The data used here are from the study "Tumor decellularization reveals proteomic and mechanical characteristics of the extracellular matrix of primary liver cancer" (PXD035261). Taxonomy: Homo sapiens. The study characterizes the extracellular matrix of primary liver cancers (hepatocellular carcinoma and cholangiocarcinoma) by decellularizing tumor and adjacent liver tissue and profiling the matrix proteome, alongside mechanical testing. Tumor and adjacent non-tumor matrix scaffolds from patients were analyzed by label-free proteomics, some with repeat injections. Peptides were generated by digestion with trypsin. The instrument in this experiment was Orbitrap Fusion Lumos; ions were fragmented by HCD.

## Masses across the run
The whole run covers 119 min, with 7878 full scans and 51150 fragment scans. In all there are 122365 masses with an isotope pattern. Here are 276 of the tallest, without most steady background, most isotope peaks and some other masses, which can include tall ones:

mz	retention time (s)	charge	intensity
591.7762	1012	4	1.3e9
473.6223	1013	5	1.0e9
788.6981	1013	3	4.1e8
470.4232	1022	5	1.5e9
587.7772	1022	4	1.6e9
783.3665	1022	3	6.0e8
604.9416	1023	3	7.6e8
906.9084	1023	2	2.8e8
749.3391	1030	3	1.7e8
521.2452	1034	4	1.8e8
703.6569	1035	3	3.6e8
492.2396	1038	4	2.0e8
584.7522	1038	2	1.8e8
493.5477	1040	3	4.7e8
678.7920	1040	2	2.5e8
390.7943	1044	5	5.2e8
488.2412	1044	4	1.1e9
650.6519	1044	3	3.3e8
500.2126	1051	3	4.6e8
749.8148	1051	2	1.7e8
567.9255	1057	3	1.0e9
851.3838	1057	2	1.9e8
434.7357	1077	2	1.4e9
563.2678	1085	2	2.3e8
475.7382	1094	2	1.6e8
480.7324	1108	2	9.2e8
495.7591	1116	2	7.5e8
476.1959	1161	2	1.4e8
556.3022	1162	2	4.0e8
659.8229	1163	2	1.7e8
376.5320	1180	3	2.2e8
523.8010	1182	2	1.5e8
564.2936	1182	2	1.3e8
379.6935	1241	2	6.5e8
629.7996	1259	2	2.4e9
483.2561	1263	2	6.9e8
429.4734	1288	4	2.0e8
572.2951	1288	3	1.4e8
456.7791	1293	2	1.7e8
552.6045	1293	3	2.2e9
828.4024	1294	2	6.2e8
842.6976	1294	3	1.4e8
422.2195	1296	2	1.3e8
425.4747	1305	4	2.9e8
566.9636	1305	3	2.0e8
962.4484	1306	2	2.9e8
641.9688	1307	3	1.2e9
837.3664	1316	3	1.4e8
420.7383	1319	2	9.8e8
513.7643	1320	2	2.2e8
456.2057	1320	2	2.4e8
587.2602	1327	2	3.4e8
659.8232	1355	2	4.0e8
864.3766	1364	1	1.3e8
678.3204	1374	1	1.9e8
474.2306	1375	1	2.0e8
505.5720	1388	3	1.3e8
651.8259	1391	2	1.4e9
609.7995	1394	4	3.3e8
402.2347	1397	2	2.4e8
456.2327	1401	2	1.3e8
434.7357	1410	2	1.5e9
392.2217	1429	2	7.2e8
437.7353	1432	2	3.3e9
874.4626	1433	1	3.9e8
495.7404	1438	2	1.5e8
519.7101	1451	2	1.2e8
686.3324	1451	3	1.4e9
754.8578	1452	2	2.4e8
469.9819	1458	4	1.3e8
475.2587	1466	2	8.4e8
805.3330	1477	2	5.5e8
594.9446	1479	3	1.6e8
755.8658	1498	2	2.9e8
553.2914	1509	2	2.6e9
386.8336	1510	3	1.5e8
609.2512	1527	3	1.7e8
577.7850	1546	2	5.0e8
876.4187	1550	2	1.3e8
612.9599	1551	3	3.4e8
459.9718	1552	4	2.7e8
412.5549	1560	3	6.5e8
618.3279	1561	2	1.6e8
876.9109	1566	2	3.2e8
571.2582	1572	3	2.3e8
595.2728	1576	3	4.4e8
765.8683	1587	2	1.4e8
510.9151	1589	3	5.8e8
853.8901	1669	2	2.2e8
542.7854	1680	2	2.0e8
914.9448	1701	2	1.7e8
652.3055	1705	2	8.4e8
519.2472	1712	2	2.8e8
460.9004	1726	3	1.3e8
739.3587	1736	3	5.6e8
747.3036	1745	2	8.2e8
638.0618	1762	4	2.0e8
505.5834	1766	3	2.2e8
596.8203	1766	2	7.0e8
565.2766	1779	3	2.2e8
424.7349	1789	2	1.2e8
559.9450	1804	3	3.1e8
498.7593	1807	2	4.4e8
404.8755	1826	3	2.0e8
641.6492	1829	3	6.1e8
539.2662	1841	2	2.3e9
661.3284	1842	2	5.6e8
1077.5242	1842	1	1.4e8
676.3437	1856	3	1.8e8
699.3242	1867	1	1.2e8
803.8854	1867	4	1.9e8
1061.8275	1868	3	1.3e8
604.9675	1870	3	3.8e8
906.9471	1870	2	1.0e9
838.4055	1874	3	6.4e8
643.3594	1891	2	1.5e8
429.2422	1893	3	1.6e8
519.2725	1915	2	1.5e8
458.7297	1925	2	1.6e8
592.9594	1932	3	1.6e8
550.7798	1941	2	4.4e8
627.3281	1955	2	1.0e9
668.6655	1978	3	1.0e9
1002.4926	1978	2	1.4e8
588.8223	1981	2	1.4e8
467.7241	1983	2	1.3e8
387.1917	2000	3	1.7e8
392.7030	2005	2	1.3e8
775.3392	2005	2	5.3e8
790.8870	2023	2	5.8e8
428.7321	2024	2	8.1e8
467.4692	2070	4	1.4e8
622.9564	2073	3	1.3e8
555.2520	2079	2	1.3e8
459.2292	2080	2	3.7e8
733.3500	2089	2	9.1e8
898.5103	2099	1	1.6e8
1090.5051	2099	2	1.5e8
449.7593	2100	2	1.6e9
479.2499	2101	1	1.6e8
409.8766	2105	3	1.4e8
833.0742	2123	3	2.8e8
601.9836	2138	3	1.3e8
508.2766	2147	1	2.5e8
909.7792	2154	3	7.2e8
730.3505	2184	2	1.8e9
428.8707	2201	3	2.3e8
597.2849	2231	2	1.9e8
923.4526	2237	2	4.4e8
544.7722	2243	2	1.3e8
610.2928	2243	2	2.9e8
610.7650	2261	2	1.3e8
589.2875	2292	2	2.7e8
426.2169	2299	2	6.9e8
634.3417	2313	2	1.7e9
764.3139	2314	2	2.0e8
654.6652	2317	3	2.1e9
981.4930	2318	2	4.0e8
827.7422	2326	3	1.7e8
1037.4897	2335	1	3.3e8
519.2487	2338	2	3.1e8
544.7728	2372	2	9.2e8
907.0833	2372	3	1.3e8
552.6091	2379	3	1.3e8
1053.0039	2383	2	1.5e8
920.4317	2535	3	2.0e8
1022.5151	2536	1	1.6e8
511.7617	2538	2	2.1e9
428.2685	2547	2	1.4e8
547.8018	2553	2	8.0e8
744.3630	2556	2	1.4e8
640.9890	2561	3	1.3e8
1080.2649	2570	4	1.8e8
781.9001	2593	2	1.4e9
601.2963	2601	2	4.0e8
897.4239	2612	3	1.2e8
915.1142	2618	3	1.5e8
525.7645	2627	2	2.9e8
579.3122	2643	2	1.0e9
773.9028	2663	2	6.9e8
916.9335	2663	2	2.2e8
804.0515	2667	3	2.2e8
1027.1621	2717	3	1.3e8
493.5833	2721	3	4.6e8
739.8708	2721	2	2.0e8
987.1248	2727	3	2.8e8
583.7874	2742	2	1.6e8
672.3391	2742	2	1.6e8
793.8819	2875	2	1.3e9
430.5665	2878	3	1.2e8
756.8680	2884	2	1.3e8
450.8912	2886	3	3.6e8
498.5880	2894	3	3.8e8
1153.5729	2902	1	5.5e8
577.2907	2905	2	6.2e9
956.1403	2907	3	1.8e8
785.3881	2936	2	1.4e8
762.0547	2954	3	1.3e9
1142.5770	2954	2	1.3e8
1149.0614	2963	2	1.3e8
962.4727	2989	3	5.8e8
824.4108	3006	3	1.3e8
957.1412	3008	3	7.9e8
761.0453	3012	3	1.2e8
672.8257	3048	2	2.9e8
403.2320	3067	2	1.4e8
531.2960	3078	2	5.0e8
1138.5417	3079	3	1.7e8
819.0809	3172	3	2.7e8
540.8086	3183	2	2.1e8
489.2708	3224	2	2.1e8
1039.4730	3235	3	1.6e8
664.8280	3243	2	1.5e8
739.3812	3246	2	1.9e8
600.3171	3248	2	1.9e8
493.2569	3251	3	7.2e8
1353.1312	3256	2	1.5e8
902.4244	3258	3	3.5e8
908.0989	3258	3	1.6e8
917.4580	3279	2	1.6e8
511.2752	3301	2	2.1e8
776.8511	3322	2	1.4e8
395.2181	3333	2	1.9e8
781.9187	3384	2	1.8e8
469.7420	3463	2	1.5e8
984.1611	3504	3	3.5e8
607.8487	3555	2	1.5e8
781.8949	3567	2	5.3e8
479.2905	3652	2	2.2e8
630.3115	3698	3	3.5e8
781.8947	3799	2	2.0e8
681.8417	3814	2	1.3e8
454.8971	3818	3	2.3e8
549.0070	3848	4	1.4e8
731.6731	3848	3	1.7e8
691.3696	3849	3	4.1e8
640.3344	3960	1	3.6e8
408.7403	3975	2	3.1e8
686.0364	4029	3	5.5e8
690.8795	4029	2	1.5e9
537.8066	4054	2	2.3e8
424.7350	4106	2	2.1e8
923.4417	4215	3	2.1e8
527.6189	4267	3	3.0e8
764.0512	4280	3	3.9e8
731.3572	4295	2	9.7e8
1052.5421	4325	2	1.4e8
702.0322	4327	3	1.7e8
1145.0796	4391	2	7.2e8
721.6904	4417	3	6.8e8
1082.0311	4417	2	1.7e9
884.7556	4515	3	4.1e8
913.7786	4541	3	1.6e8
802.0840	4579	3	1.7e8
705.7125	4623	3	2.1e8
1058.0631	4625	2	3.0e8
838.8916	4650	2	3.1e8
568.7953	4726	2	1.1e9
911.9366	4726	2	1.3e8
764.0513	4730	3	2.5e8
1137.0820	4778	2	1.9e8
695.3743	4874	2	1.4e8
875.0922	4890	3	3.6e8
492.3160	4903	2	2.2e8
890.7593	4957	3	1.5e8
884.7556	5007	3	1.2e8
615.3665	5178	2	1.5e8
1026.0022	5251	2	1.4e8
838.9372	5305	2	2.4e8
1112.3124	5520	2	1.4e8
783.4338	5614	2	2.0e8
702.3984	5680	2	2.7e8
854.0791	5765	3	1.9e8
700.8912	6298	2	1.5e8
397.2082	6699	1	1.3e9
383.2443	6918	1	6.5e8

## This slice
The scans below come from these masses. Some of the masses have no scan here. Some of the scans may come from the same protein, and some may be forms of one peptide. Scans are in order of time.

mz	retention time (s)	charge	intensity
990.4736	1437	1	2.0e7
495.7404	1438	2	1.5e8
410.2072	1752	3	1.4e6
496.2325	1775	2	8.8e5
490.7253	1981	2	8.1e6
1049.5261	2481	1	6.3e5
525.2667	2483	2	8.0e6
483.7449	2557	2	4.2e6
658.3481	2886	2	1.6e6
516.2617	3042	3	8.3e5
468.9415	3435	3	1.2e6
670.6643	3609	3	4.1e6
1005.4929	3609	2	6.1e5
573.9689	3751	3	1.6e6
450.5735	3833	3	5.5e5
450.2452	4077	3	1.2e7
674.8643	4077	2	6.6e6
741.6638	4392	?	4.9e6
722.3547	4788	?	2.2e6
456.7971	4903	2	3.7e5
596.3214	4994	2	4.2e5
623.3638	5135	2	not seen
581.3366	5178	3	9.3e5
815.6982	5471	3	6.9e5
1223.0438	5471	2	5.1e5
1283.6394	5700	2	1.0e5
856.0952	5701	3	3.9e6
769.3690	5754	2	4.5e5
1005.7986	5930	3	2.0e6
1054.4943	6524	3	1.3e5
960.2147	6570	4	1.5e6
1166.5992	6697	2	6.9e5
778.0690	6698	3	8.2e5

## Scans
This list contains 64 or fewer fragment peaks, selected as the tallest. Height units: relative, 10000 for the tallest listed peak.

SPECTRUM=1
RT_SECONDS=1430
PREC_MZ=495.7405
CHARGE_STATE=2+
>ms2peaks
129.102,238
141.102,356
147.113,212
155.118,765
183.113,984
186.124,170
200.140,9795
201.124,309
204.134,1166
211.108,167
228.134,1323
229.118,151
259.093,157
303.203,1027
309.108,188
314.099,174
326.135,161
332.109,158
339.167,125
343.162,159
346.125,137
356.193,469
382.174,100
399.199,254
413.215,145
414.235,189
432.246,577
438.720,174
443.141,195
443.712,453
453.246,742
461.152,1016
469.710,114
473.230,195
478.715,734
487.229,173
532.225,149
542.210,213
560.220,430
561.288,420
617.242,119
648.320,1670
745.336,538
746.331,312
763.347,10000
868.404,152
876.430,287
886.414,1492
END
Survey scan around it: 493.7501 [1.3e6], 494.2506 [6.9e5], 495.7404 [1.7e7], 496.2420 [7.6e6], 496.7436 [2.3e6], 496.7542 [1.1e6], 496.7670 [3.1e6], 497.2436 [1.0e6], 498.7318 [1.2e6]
Fragment assignments:
129.10 y1-H2O
147.11 y1
186.12 y2-H2O
200.14 a2
201.12 int. ID-CO
204.13 y2
211.11 b2-NH3
228.13 b2
229.12 int. ID
259.09 int. EE
303.20 y3
314.10 int. DSE-H2O
326.14 b3-NH3
332.11 int. DSE
343.16 b3
346.13 int. SEE
382.17 y7^2
414.24 y4-H2O
432.25 y4
438.72 y8^2
461.15 int. DSEE
487.23 prec-NH3^2
542.21 b5-NH3
561.29 y5
648.32 y6
745.34 y7-H2O
763.35 y7
876.43 y8
Proposed peptide: NIDSEEVGK (0.99)

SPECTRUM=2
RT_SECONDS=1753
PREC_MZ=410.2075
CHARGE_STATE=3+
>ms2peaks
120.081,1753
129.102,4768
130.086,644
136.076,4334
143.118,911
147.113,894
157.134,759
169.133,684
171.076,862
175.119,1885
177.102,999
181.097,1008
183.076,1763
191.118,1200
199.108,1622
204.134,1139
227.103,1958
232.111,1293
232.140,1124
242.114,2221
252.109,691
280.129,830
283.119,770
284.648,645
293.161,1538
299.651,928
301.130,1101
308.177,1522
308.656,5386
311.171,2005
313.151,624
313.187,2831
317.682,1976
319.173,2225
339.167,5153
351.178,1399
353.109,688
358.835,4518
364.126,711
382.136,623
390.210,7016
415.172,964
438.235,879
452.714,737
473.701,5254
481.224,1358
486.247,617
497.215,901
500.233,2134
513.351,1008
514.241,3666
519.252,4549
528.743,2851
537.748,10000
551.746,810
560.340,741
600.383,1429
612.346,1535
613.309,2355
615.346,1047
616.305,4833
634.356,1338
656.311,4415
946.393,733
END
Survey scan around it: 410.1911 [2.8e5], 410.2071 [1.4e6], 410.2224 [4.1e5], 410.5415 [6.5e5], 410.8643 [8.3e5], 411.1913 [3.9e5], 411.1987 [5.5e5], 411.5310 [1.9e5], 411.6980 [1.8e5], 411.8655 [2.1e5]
Fragment assignments:
120.08 Imm-F
175.12 y1
299.65 y6-H2O^2
308.66 y6^2
319.17 y3
390.21 y4
415.17 int. NH(ox)F
486.25 a4
497.22 b4-NH3
514.24 b4
519.25 y5
613.31 b5
616.31 y6
Proposed peptide: VNH(ox)FVPEAGSR (0.40); something else (0.60)

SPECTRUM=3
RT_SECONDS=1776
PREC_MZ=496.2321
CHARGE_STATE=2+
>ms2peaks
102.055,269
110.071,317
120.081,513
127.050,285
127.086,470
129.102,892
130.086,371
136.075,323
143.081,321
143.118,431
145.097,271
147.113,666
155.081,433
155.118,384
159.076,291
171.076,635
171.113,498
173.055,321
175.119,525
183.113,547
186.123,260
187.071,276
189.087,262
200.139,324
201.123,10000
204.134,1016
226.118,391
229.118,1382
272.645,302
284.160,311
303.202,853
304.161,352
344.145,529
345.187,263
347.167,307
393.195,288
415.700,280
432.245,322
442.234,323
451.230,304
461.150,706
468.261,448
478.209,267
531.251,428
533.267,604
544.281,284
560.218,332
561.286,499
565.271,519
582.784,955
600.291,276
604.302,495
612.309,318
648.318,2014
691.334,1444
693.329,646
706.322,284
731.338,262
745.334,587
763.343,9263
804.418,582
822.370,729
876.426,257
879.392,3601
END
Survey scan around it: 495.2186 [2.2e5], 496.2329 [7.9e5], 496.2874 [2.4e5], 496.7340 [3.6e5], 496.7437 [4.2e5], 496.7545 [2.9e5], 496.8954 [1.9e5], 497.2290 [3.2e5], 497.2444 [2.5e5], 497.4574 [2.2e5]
Compared with scan 1, this peptide measures about 0.98 Da heavier. Shared peaks include that scan's y1, y2, y3, y4, y5, y6, y7 and y8. Shifted by that mass: that scan's b2 to 229.12, b3 to 344.15.
Fragment assignments:
102.06 Imm-E
129.10 y1-H2O
130.09 y1-NH3
147.11 y1
186.12 y2-H2O
201.12 a2
204.13 y2
229.12 b2
303.20 y3
344.15 b3
432.25 y4
461.15 int. DSEE
560.22 b5
561.29 y5
648.32 y6
745.33 y7-H2O
763.34 y7
876.43 y8
Proposed peptide: N(deam)IDSEEVGK (0.99)

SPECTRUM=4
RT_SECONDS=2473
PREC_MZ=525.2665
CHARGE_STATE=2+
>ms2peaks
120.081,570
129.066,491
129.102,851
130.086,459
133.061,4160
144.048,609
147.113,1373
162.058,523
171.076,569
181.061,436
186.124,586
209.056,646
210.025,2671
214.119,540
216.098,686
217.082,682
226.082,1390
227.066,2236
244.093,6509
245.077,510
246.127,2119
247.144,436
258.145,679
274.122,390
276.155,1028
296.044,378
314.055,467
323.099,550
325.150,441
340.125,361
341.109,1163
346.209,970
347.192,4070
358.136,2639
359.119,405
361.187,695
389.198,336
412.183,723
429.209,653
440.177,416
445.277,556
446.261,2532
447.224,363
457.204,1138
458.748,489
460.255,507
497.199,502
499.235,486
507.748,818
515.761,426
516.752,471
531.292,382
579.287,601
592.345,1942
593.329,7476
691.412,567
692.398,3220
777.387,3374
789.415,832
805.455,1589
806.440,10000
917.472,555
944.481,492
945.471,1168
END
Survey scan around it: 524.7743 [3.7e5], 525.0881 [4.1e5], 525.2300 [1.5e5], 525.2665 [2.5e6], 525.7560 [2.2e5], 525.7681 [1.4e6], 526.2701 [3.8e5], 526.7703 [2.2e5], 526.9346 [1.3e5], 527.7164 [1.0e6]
Fragment assignments:
120.08 Imm-F
129.10 y1-H2O
130.09 y1-NH3
147.11 y1
186.12 int. NV-CO
214.12 int. NV
216.10 a2
226.08 b2-H2O
227.07 b2-NH3
244.09 b2
247.14 int. VF
258.15 y2-H2O
276.16 y2
340.13 b3-H2O
341.11 b3-NH3
347.19 y3
358.14 b3
361.19 int. NVF
429.21 a4
440.18 b4-NH3
446.26 y4
447.22 int. FVAQ(deam)
457.20 b4
460.26 int. NVFV
516.75 prec-NH3^2
593.33 y5
692.40 y6
789.42 y7-NH3
806.44 y7
917.47 y8-NH3
Proposed peptide: DQNVFVAQ(deam)K (0.99)

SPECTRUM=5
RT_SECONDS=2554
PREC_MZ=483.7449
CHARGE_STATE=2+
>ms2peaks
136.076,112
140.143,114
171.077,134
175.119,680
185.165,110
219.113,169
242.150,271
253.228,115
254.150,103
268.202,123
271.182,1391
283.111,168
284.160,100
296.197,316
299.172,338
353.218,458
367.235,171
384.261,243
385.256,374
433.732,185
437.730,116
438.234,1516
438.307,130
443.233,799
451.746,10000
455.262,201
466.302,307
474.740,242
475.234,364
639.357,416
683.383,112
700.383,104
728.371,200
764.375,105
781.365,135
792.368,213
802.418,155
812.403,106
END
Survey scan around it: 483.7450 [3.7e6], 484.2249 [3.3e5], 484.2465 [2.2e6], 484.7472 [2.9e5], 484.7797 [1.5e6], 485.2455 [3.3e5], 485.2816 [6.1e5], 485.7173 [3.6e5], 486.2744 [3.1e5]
Fragment assignments:
136.08 Imm-Y
175.12 y1
271.18 y4^2
283.11 a2
385.26 y3
451.75 prec-CH4SO^2
474.74 prec-H2O^2
475.23 prec-NH3^2
639.36 y5-NH3
728.37 b6-CH4SO
764.38 a6
792.37 b6
802.42 y6-NH3
Proposed peptide: M(ox)YDRPLR (0.95)

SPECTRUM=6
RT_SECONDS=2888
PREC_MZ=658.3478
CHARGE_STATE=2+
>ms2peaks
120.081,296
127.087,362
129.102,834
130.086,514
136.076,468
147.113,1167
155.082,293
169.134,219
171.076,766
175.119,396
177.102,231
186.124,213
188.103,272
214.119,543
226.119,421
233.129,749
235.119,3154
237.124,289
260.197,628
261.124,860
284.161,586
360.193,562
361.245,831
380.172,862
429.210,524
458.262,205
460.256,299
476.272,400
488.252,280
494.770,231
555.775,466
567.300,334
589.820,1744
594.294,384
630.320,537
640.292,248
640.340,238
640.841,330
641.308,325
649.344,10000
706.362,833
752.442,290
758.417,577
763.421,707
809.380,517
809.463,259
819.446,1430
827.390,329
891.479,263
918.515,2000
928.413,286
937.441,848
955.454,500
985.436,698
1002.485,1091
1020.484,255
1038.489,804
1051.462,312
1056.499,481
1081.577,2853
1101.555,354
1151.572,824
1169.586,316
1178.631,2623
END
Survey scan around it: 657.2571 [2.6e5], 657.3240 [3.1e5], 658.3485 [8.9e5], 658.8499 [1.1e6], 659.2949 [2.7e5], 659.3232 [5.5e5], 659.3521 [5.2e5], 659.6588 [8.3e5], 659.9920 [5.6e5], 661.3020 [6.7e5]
Fragment assignments:
129.10 y1-H2O
130.09 y1-NH3
136.08 Imm-Y
147.11 y1
233.13 int. PY-CO
235.12 b2
260.20 y2
261.12 int. PY
360.19 int. PYV
361.25 y3
380.17 b3-H2O
458.26 y4-H2O
476.27 y4
589.82 y10^2
649.34 prec-H2O^2
706.36 y6
819.45 y7
918.52 y8
937.44 b8-H2O
955.45 b8
1038.49 b9-H2O
1056.50 b9
1081.58 y9
1151.57 b10-H2O
1169.59 b10
1178.63 y10
Proposed peptide: HPYVLTEDTLK (0.99)

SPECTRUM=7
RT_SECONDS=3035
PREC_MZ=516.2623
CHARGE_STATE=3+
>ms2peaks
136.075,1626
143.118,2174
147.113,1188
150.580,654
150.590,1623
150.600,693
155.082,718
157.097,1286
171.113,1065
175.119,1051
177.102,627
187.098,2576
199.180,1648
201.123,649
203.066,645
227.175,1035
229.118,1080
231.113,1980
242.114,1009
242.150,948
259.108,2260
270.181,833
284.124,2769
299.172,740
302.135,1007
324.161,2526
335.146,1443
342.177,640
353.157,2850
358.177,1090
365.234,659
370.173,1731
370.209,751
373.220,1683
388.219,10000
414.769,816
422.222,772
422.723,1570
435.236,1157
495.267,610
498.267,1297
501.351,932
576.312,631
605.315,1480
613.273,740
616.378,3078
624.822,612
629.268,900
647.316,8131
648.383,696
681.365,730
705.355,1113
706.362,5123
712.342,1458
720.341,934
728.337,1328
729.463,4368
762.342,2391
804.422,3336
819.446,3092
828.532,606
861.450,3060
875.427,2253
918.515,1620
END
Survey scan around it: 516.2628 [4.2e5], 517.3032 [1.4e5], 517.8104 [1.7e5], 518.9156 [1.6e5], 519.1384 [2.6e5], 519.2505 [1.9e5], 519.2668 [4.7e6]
Compared with scan 6, this peptide measures about 231.08 Da heavier. Shared peaks include scan 6's y1, y6, y7 and y8.
Fragment assignments:
136.08 Imm-Y
147.11 y1
335.15 b3-H2O
353.16 b3
605.32 y5
629.27 b5
706.36 y6
728.34 b6
819.45 y7
918.52 y8
Proposed peptide: SQHP(ox)YVLTEDTLK (0.75); something else (0.25)

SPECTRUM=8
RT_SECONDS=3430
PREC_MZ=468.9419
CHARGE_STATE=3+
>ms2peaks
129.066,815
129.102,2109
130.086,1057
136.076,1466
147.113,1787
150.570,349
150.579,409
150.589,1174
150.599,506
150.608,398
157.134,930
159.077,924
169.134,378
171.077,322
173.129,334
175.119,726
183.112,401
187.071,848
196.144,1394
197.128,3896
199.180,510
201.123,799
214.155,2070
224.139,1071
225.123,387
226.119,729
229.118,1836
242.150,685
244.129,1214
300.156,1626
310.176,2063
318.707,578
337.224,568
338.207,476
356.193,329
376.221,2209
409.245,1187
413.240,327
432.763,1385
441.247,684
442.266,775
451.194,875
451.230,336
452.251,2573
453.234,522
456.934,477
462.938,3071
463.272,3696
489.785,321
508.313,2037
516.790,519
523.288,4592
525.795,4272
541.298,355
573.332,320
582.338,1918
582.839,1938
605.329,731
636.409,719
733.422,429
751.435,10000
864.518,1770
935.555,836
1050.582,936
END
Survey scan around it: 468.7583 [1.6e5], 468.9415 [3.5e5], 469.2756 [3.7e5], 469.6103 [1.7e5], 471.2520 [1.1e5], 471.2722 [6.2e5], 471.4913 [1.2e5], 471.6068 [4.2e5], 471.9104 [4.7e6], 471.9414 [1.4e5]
Fragment assignments:
129.10 y1-H2O
130.09 y1-NH3
136.08 Imm-Y
147.11 y1
159.08 int. DA-CO
187.07 int. DA
201.12 int. ID-CO
214.16 a2
224.14 b2-H2O
225.12 b2-NH3
229.12 int. ID
242.15 b2
244.13 int. N(deam)K
300.16 int. IDA
310.18 y2
318.71 y5^2
337.22 b3-H2O
338.21 b3-NH3
376.22 y6^2
409.25 y3
413.24 int. IIDA
432.76 y7^2
442.27 int. N(deam)KVV
452.25 b4-H2O
453.23 b4-NH3
462.94 prec-H2O^3
463.27 prec-H2O^3 isotope
489.79 b9-H2O^2
508.31 y4
516.79 y9-H2O^2
523.29 b5-H2O
525.80 y9^2
541.30 b5
573.33 y10-H2O^2
582.34 y10^2
582.84 y10^2 isotope
636.41 y5
751.44 y6
864.52 y7
935.56 y8
1050.58 y9
Proposed peptide: QIIDAIN(deam)KVVYK (0.99)

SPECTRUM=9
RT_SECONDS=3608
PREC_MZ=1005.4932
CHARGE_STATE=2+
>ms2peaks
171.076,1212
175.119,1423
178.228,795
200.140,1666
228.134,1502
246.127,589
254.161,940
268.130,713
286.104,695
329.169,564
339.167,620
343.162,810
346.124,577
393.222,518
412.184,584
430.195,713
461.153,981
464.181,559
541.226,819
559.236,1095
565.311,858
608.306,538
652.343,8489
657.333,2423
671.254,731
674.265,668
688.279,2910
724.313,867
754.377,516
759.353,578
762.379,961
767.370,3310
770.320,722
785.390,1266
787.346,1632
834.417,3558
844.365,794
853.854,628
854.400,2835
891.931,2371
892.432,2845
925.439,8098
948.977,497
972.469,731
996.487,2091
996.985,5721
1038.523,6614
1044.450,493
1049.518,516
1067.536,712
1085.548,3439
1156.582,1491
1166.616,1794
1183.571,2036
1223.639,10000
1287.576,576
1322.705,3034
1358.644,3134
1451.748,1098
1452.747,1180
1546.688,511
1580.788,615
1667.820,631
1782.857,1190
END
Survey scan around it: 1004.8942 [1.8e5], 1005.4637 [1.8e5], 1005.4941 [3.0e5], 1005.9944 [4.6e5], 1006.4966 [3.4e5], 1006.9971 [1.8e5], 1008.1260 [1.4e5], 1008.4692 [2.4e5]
Relative to scan 1, this peptide measures about 1019.51 Da heavier. Recurring here: scan 1's b2 and b3. Shifted by that mass: scan 1's y1 to 1166.62 (y11 here), y2 to 1223.64 (y12 here), y3 to 1322.71 (y13 here), y4 to 1451.75 (y14 here), y5 to 1580.79 (y15 here).
Fragment assignments:
175.12 y1
200.14 a2
228.13 b2
343.16 b3
346.12 int. SEE
393.22 y3
412.18 b4-H2O
430.20 b4
461.15 int. DSEE
541.23 b5-H2O
559.24 b5
565.31 y5
652.34 y6
671.25 b6-NH3
688.28 b6
759.35 a7
767.37 y7
770.32 b7-NH3
787.35 b7
834.42 y16^2
844.37 b8
854.40 y8
891.93 y17^2
892.43 y17^2 isotope
925.44 y9
972.47 b9
996.49 prec-H2O^2
996.99 prec-NH3^2
1038.52 y10
1067.54 b10-H2O
1085.55 b10
1156.58 b11
1166.62 y11
1223.64 y12
1322.71 y13
1358.64 b13
1451.75 y14
1452.75 y14 isotope
1580.79 y15
1667.82 y16
1782.86 y17
Proposed peptide: NIDSEEVGKIASN(deam)SATAFR (0.99)

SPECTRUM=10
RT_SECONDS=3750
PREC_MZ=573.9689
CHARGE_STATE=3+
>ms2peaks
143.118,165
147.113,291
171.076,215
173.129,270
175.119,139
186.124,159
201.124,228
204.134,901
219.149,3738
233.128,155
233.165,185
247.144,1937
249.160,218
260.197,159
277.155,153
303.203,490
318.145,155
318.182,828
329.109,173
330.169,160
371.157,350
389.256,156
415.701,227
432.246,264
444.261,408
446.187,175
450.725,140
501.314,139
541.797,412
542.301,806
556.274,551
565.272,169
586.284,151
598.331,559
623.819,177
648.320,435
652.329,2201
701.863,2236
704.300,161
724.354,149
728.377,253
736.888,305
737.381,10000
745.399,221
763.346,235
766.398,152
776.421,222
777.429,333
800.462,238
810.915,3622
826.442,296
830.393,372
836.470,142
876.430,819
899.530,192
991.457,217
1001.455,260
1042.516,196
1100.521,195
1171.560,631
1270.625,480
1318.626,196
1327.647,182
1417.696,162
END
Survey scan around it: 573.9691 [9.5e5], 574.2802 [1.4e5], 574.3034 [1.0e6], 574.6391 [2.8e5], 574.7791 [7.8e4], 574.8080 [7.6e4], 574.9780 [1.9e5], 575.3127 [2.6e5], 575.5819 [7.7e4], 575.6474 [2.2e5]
Against scan 3, the neutral mass is about 728.44 Da heavier. Shared peaks include that scan's y1, y2, y3, y4, y6, y7 and y8.
Fragment assignments:
147.11 y1
186.12 y2-H2O
204.13 y2
219.15 a2
247.14 b2
303.20 y3
318.18 b3
432.25 y4
623.82 y11^2
648.32 y6
652.33 y12^2
701.86 y13^2
728.38 y14-H2O^2
737.38 y14^2
763.35 y7
810.92 y15^2
876.43 y8
991.46 y9
1417.70 b13
Proposed peptide: VFAVGVRN(deam)IDSEEVGK (0.99)

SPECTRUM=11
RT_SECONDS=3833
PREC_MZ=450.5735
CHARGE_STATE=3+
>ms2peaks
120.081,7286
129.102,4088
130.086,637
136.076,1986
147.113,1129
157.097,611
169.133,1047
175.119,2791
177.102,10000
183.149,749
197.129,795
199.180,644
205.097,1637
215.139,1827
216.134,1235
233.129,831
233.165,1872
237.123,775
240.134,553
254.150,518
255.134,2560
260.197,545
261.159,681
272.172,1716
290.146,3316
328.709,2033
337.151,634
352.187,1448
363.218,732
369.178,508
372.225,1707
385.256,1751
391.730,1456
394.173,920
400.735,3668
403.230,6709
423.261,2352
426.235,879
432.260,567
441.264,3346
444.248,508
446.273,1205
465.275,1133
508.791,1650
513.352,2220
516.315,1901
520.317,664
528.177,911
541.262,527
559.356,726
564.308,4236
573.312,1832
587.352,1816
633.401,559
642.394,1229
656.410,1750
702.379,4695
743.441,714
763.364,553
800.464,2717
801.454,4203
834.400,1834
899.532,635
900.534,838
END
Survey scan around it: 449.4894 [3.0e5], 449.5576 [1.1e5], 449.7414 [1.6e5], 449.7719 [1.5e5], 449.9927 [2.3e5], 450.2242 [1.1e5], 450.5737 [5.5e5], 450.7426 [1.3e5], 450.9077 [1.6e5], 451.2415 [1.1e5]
Fragment assignments:
120.08 Imm-F
175.12 y1
177.10 a2
205.10 b2
216.13 int. SK
290.15 y2
403.23 y3
444.25 int. ESKV
465.28 y8^2
508.79 y9^2
516.32 y4
564.31 y10-H2O^2
573.31 y10^2
587.35 y5
702.38 y6
763.36 b7
801.45 y7
834.40 b8
Proposed peptide: GFESKVDAILN(deam)R (0.99)

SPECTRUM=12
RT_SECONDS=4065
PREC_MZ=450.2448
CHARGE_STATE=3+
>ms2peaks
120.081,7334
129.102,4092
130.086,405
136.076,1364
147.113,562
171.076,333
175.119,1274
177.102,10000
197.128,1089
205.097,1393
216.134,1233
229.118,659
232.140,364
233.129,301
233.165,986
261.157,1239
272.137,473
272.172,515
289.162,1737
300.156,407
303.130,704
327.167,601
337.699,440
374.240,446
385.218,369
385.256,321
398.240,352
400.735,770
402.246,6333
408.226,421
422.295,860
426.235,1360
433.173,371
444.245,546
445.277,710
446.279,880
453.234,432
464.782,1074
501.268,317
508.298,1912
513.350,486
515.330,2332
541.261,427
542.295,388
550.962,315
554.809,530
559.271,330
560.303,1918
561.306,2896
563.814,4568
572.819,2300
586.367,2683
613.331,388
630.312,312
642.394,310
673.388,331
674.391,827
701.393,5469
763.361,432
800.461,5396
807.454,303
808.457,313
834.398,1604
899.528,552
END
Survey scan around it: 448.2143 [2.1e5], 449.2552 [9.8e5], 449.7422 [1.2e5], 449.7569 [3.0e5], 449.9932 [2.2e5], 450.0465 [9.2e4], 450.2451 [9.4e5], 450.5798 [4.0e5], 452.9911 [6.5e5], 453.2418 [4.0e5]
Against scan 11, this peptide measures about 0.99 Da lighter. Recurring here: scan 11's b2, b7, b8 and y1. Shifted by that mass: scan 11's y2 to 289.16, y3 to 402.25, y4 to 515.33, y5 to 586.37, y6 to 701.39.
Fragment assignments:
120.08 Imm-F
175.12 y1
177.10 a2
205.10 b2
216.13 int. SK
272.14 y2-NH3
289.16 y2
300.16 int. DAI
385.22 y3-NH3
400.74 y7^2
402.25 y3
444.25 prec-H2O^3
464.78 y8^2
508.30 y9^2
515.33 y4
563.81 y10-H2O^2
572.82 y10^2
586.37 y5
701.39 y6
763.36 b7
800.46 y7
834.40 b8
Proposed peptide: GFESKVDAILNR (0.99)

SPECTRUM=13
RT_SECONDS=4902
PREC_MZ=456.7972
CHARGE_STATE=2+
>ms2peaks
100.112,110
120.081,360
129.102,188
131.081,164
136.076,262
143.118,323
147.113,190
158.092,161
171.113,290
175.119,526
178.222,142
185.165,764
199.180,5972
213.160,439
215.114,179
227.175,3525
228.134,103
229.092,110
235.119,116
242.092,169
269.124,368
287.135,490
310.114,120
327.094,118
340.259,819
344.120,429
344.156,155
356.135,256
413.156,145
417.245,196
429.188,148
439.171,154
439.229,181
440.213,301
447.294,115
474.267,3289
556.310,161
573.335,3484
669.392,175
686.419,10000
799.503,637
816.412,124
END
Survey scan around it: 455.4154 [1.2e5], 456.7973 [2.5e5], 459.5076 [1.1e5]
Fragment assignments:
143.12 int. GL-CO
158.09 y1-NH3
171.11 int. GL
175.12 y1
185.17 int. LV-CO
199.18 a2
213.16 int. LV
227.18 b2
287.14 y2-NH3
340.26 b3
417.25 y3
474.27 y4
556.31 y5-NH3
573.34 y5
669.39 y6-NH3
686.42 y6
799.50 y7
Proposed peptide: LILVGLER (0.99)

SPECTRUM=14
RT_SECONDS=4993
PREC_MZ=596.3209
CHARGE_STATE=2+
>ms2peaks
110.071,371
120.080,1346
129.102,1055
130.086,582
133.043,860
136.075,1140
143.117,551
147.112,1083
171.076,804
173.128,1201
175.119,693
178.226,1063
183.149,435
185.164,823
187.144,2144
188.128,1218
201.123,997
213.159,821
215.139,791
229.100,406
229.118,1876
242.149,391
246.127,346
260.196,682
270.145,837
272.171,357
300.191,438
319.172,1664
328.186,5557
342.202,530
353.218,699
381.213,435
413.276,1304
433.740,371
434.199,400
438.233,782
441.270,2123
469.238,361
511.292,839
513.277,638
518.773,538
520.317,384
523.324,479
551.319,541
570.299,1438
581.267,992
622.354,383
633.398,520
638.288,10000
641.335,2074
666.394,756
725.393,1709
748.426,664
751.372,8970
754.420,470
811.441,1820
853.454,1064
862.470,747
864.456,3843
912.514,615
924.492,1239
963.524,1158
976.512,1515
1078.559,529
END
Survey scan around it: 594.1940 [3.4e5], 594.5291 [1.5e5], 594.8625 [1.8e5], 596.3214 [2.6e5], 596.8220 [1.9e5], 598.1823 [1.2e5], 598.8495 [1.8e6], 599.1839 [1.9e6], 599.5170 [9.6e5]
Fragment assignments:
120.08 Imm-F
175.12 y1
185.16 int. VI-CO
201.12 a2
213.16 int. VI
229.12 b2
300.19 a3
319.17 y3
328.19 b3
413.28 a4
434.20 y4
441.27 b4
581.27 y5
638.29 y6
751.37 y7
864.46 y8
963.52 y9
1078.56 y10
Proposed peptide: LDVILGFDGSR (0.99)

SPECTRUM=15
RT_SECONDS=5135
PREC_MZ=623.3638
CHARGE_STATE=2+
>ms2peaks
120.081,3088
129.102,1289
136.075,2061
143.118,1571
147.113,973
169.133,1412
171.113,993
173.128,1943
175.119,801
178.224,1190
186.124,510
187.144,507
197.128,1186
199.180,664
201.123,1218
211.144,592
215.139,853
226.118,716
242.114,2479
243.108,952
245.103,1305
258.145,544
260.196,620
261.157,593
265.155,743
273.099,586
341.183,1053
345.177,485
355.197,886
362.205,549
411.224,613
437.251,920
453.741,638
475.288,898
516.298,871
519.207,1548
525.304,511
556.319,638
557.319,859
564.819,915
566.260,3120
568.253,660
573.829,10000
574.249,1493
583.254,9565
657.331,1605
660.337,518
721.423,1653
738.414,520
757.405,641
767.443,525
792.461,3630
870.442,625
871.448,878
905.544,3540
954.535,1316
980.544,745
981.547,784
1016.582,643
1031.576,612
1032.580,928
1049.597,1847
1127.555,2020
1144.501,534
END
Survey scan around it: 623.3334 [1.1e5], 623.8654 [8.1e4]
Fragment assignments: none
Proposed peptide: none found

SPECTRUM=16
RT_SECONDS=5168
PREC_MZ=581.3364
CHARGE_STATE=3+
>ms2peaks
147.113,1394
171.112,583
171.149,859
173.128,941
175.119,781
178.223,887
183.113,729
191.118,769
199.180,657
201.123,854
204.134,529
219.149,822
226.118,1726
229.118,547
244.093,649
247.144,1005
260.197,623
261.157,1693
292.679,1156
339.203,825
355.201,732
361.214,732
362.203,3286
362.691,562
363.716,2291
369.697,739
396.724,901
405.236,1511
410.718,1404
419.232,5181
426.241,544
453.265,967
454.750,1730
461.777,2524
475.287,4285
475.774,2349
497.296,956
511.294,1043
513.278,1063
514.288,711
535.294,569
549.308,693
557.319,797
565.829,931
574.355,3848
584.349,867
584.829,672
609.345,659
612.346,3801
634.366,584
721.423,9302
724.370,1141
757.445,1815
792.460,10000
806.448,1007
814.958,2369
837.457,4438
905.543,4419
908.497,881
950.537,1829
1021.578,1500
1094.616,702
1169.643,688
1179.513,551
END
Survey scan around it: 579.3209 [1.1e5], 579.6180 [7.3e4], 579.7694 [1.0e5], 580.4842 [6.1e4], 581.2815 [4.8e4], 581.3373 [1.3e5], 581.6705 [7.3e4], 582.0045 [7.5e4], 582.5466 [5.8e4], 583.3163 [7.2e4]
Fragment assignments:
147.11 y1
201.12 a2
204.13 y2
219.15 int. FV-CO
226.12 int. PQ
229.12 b2
244.09 int. DQ
247.14 int. FV
261.16 y3
339.20 int. PQI
355.20 b6^2
361.21 y7^2
362.20 y4
410.72 b7-NH3^2
419.23 b7^2
475.29 y5
475.77 b8^2
511.29 b9^2
513.28 b4
565.83 y11^2
574.36 y6
584.35 a5
584.83 b10^2
612.35 b5
634.37 b11^2
721.42 y7
757.45 y14^2
792.46 y8
806.45 y15-NH3^2
814.96 y15^2
837.46 b7
905.54 y9
950.54 b8
1021.58 b9
Proposed peptide: LDQRVPQIAFVITGGK (0.99)

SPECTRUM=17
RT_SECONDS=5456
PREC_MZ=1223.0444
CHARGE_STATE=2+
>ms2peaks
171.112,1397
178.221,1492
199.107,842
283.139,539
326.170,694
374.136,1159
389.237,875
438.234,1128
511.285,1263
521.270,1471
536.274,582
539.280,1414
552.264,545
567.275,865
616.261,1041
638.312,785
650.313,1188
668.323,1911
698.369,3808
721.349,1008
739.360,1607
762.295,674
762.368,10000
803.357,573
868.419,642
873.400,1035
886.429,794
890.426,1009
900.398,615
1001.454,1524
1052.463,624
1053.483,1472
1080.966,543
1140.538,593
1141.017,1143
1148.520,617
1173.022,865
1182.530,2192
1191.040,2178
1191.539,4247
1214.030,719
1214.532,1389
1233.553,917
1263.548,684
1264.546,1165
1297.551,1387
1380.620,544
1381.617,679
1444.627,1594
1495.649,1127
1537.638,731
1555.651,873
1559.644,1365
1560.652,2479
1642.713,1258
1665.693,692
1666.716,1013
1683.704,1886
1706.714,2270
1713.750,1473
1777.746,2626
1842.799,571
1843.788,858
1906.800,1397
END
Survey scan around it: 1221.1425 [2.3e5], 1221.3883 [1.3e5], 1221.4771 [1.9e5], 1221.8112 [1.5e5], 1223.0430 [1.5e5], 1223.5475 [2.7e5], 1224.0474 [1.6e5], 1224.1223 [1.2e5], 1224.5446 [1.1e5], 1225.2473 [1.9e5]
Fragment assignments:
171.11 a2
199.11 b2
326.17 int. PVE
374.14 int. PEM(ox)
389.24 y3
438.23 int. PSGPV
511.29 a6
521.27 b6-H2O
536.27 y4
539.28 b6
567.28 int. PSGPVE
616.26 int. PEM(ox)LE
650.31 b7-H2O
668.32 b7
698.37 y6-CH4SO
721.35 b8-H2O
739.36 b8
762.37 y6
868.42 b9-H2O
873.40 y7-NH3
886.43 b9
890.43 y7
1001.45 b10
1053.48 y8
1148.52 b11
1182.53 y9
1191.04 prec-CH4SO^2
1191.54 prec-CH4SO^2 isotope
1214.03 prec-H2O^2
1214.53 prec-NH3^2
1233.55 y10-CH4SO
1263.55 b12
1297.55 y10
1380.62 y11-CH4SO
1381.62 y11-CH4SO isotope
1444.63 y11
1495.65 y12-CH4SO
1537.64 b14-H2O
1555.65 b14
1559.64 y12
1560.65 y12 isotope
1642.71 y13-CH4SO
1665.69 b15-H2O
1683.70 b15
1706.71 y13
1713.75 y14-CH4SO
1777.75 y14
1842.80 y15-CH4SO
1843.79 y15-CH4SO isotope
1906.80 y15
Proposed peptide: TPSGPVEAFDFDEYQPEM(ox)LEK (0.98)

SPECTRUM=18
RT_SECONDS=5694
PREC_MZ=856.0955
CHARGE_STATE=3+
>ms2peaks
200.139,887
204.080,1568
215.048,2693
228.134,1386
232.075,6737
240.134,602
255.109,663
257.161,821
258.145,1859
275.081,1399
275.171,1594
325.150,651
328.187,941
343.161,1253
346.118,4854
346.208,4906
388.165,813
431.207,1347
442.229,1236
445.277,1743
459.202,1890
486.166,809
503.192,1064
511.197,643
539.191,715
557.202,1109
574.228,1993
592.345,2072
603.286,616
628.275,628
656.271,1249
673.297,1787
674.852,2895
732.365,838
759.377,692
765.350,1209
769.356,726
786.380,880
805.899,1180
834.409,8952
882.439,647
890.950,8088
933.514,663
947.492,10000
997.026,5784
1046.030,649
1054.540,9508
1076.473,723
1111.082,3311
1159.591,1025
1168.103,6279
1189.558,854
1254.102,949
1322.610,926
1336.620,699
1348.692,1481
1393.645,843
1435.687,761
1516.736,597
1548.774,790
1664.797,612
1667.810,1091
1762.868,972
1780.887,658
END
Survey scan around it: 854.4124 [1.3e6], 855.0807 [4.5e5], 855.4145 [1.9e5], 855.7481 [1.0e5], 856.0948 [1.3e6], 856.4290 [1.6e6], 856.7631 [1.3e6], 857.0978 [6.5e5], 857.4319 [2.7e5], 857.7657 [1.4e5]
Fragment assignments:
200.14 int. NL-CO
204.08 a2
228.13 int. NL
232.08 b2
257.16 y2-H2O
258.15 y2-NH3
275.08 int. C(cam)N
275.17 y2
328.19 int. LDV
343.16 int. NLD
346.12 b3
346.21 y3
388.17 int. C(cam)NL
431.21 a4
442.23 int. NLDV
445.28 y4
459.20 b4
503.19 int. C(cam)NLD
557.20 b5-NH3
574.23 b5
592.35 y5
656.27 b6-NH3
673.30 b6
674.85 y12^2
732.37 y13^2
769.36 b7-NH3
786.38 b7
805.90 y14^2
834.41 y15^2
882.44 b8-NH3
890.95 y16^2
933.51 y8
947.49 y17^2
997.03 y18^2
1046.03 y19-NH3^2
1054.54 y19^2
1111.08 y20^2
1159.59 y21-NH3^2
1168.10 y21^2
1348.69 y12
1667.81 y15
1780.89 y16
Proposed peptide: AC(cam)NLDVILGFDGSRDQNVFVAQK (0.99)

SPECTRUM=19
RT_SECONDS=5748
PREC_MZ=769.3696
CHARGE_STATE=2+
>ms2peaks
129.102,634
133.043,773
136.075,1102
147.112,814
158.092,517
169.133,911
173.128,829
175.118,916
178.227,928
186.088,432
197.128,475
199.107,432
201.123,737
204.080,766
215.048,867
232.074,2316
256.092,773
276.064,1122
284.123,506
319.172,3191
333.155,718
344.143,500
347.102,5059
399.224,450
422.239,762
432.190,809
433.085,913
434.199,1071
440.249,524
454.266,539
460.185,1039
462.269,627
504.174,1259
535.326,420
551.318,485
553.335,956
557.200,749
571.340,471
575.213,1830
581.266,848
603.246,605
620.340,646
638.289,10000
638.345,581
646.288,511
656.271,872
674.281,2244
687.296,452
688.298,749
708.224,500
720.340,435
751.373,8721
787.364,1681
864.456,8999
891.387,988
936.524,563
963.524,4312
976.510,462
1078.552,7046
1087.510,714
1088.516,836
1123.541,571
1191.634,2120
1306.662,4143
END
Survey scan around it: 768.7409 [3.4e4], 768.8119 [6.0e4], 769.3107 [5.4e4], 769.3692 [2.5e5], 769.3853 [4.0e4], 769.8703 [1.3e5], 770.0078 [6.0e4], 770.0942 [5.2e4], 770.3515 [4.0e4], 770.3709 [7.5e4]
Against scan 14, this peptide measures about 346.10 Da heavier. Recurring here: that scan's y3, y4, y5, y6, y7, y8, y9 and y10. Moved by the same mass: that scan's b2 to 575.21 (b5 here), b3 to 674.28 (b6 here), b4 to 787.36 (b7 here).
Fragment assignments:
133.04 Imm-C(cam)
158.09 y1-NH3
175.12 y1
204.08 a2
232.07 b2
276.06 int. C(cam)N(deam)
319.17 y3
344.14 int. N(deam)LD
347.10 b3
432.19 a4
434.20 y4
460.19 b4
504.17 int. C(cam)N(deam)LD
557.20 b5-H2O
575.21 b5
581.27 y5
638.29 y6
646.29 a6
656.27 b6-H2O
674.28 b6
751.37 y7
787.36 b7
864.46 y8
963.52 y9
1078.55 y10
1087.51 b10-NH3
1088.52 b10-NH3 isotope
1191.63 y11
1306.66 y12
Proposed peptide: AC(cam)N(deam)LDVILGFDGSR (0.99)

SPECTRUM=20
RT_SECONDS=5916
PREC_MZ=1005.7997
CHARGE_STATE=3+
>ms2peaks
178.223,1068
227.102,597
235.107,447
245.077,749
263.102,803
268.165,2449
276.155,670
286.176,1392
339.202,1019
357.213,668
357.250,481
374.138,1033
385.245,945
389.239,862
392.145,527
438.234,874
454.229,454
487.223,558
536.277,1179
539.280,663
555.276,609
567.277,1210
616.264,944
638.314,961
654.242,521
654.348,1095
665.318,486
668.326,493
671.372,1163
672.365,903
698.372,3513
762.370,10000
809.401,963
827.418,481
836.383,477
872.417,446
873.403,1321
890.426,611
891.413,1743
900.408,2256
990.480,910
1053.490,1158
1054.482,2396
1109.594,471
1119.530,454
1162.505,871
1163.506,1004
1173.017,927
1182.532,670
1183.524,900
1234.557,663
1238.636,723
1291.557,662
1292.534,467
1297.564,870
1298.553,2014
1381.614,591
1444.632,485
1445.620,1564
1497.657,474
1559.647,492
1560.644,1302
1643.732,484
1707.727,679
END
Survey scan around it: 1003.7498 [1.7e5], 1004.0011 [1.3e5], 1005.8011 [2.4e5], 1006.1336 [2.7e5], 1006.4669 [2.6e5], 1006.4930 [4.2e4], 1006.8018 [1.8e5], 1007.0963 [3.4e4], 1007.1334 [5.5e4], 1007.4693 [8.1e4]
Compared with scan 17, this peptide measures about 570.30 Da heavier. Recurring here: scan 17's y3, y4 and y6.
Fragment assignments:
227.10 int. Q(deam)P
235.11 int. FD-CO
245.08 int. DE
263.10 int. FD
268.17 b3-H2O
276.16 y2
286.18 b3
357.21 int. SVVA
357.25 a4
374.14 int. PEM(ox)
385.25 b4
389.24 y3
392.15 int. FDE
438.23 int. PSGPV
487.22 int. PEM(ox)L
536.28 y4
567.28 int. PSGPVE
616.26 int. PEM(ox)LE
654.35 b7-NH3
665.32 y5
671.37 b7
698.37 y6-CH4SO
762.37 y6
827.42 y7-CH4SO
873.40 y7-H2O
891.41 y7
990.48 y8-CH4SO
1054.48 y8
1173.02 y20^2
1183.52 y9
1298.55 y10
1381.61 y11-CH4SO
1445.62 y11
1560.64 y12
1707.73 y13
Proposed peptide: VSVVANTPSGPVEAFDFDEYQ(deam)PEM(ox)LEK (0.55); VSVVAN(deam)TPSGPVEAFDFDEYQPEM(ox)LEK (0.10); something else (0.35)
Localization is not certain.

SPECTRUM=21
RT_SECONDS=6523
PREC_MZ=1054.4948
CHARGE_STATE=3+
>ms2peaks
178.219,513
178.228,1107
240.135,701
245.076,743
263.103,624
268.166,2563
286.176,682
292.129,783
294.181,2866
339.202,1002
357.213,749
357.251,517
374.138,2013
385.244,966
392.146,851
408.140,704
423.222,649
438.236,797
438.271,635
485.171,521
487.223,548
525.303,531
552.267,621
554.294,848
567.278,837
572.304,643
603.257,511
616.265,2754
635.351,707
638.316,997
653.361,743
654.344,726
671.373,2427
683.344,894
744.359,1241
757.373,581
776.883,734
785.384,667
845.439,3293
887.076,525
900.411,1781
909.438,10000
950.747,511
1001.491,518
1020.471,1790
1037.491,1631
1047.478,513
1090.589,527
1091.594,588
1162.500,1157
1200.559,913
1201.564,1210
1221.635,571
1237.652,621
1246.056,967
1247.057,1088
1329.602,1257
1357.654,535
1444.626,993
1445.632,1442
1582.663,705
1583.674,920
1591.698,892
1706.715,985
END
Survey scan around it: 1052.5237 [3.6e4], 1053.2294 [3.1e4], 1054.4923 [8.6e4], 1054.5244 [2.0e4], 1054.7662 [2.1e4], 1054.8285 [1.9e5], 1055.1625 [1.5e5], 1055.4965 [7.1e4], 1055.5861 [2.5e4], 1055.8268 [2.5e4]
Fragment assignments:
245.08 int. DE
263.10 int. FD
268.17 b3-H2O
286.18 b3
292.13 int. YQ
294.18 y2
357.21 int. SVVA
357.25 a4
374.14 int. PEM(ox)
385.24 b4
392.15 int. FDE
408.14 int. DEY
423.22 y3
438.24 int. PSGPV
438.27 b5-H2O
487.22 int. PEM(ox)L
567.28 int. PSGPVE
616.27 int. PEM(ox)LE
653.36 b7-H2O
654.34 b7-NH3
671.37 b7
683.34 y5
744.36 int. PEM(ox)LEK
845.44 y7-CH4SO
909.44 y7
1020.47 y8-NH3
1037.49 y8
1090.59 b12-H2O
1091.59 b12-H2O isotope
1200.56 y9
1201.56 y9 isotope
1237.65 b13
1246.06 y21^2
1329.60 y10
1444.63 y11
1445.63 y11 isotope
1591.70 y12
1706.72 y13
Proposed peptide: VSVVANTPSGPVEAFDFDEYQPEM(ox)LEKF (0.95)

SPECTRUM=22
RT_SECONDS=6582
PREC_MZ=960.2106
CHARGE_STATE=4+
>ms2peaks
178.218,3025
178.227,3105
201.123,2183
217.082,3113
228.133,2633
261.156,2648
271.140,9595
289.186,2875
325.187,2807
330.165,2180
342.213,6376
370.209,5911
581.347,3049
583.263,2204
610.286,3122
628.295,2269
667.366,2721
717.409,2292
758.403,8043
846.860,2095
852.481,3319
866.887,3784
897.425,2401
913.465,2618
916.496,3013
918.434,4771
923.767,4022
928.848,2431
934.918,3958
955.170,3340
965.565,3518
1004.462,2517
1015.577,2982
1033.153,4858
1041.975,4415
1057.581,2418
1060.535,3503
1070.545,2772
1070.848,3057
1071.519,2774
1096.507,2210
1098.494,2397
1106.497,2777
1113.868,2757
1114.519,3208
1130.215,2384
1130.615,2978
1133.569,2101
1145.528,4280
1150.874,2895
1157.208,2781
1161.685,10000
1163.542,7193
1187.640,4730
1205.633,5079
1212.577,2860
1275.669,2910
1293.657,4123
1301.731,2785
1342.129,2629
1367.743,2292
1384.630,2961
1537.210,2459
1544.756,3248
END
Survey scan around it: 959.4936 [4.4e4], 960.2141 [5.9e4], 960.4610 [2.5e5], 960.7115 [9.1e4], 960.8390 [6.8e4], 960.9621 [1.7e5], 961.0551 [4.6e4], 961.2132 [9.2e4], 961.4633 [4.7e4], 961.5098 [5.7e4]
Fragment assignments:
201.12 y2-NH3
271.14 b3
289.19 y3
330.17 int. ELS
342.21 a4
370.21 b4
610.29 b6-H2O
628.30 b6
758.40 y8
918.43 y9
934.92 y17^2
1033.15 y28^3
1041.98 y19^2
1070.55 b10
1070.85 y29^3
1106.50 y20^2
1113.87 y30^3
1145.53 b31^3
1212.58 y22^2
1384.63 y25^2
Proposed peptide: VGNVQ(deam)ELSELSEQVLETLHDAM(ox)HETLC(cam)PGVTDAAK (0.80); something else (0.20)

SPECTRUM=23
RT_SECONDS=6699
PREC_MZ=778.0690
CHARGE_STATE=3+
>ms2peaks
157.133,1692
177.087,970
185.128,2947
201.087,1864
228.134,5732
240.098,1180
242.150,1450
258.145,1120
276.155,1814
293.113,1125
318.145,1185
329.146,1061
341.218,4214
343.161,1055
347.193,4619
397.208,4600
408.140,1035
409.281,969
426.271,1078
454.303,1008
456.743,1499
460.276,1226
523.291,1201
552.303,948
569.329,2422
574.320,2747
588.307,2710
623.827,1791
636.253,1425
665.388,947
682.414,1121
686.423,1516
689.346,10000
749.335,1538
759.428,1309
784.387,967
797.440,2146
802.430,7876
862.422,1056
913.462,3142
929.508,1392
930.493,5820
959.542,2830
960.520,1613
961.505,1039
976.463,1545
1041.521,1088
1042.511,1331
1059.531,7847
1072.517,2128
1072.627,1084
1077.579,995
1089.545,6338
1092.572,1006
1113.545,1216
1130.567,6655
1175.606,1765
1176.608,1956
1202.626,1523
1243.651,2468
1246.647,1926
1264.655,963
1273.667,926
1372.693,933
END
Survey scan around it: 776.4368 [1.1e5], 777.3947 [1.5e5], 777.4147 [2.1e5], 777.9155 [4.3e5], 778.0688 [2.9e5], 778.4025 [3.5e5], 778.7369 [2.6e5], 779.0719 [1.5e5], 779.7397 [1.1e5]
Fragment assignments:
157.13 int. LA-CO
185.13 int. LA
201.09 int. AE
228.13 b2
242.15 int. QL
258.15 y2-H2O
276.16 y2
293.11 int. YE
329.15 int. AEQ
341.22 b3
343.16 int. LDN
347.19 y3
408.14 int. DYE
454.30 b4
456.74 y8-H2O^2
460.28 y4
552.30 b5-NH3
569.33 b5
574.32 y5
665.39 b6-NH3
682.41 b6
689.35 y6
797.44 b7
802.43 y7
913.46 y8-NH3
930.49 y8
1041.52 y9-H2O
1042.51 y9-NH3
1059.53 y9
1072.52 b9-NH3
1089.55 b9
1113.55 y10-NH3
1130.57 y10
1202.63 b10
1243.65 y11
1273.67 b11
1372.69 y12
Proposed peptide: LNLLDLDYELAEQLDNIAEK (0.99)

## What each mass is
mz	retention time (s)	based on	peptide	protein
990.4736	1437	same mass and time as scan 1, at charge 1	NIDSEEVGK	COL6A3
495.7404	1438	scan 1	NIDSEEVGK	COL6A3
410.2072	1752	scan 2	VNH(ox)FVPEAGSR (only a guess)	COL6A3, if the peptide is right
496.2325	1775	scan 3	N(deam)IDSEEVGK	COL6A3
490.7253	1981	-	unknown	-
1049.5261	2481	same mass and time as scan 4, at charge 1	DQNVFVAQ(deam)K	COL6A3
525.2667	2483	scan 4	DQNVFVAQ(deam)K	COL6A3
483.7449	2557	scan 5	M(ox)YDRPLR	COL6A3
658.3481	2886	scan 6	HPYVLTEDTLK	COL6A3
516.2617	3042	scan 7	SQHP(ox)YVLTEDTLK (uncertain)	COL6A3, if the peptide is right
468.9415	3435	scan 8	QIIDAIN(deam)KVVYK	COL6A3
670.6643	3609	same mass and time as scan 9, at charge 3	NIDSEEVGKIASN(deam)SATAFR	COL6A3
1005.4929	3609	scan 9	NIDSEEVGKIASN(deam)SATAFR	COL6A3
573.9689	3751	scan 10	VFAVGVRN(deam)IDSEEVGK	COL6A3
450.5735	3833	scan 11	GFESKVDAILN(deam)R	COL6A3
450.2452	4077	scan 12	GFESKVDAILNR	COL6A3
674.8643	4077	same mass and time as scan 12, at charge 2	GFESKVDAILNR	COL6A3
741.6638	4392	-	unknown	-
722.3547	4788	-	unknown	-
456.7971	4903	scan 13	LILVGLER	COL6A3
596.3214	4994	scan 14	LDVILGFDGSR	COL6A3
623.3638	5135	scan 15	unknown	-
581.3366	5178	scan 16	LDQRVPQIAFVITGGK	COL6A3
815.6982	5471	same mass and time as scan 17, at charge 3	TPSGPVEAFDFDEYQPEM(ox)LEK	COL6A3
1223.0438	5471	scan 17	TPSGPVEAFDFDEYQPEM(ox)LEK	COL6A3
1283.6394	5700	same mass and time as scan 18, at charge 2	AC(cam)NLDVILGFDGSRDQNVFVAQK	COL6A3
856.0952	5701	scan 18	AC(cam)NLDVILGFDGSRDQNVFVAQK	COL6A3
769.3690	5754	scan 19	AC(cam)N(deam)LDVILGFDGSR	COL6A3
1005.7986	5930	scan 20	VSVVANTPSGPVEAFDFDEYQ(deam)PEM(ox)LEK (uncertain)	COL6A3, if the peptide is right
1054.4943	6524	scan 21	VSVVANTPSGPVEAFDFDEYQPEM(ox)LEKF	COL6A3
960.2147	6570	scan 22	VGNVQ(deam)ELSELSEQVLETLHDAM(ox)HETLC(cam)PGVTDAAK (uncertain)	COL6A3, if the peptide is right
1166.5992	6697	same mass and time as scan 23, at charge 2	LNLLDLDYELAEQLDNIAEK	COL6A3
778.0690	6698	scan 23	LNLLDLDYELAEQLDNIAEK	COL6A3

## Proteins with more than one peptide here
- Scans 1, 3, 4, 5, 6, 8, 9, 10, 11, 12, 13, 14, 16, 17, 18, 19, 21 and 23: 16 peptides of Collagen alpha-3(VI) chain (COL6A3, P12111). These scans cover residues 1701-1712, 1739-1754, 1773-1798, 1834-1868, 1887-1914, 1921-1931, 1977-1984 and 2001-2027 of its 3177 residues. Scans 2, 7, 20 and 22 may belong here too.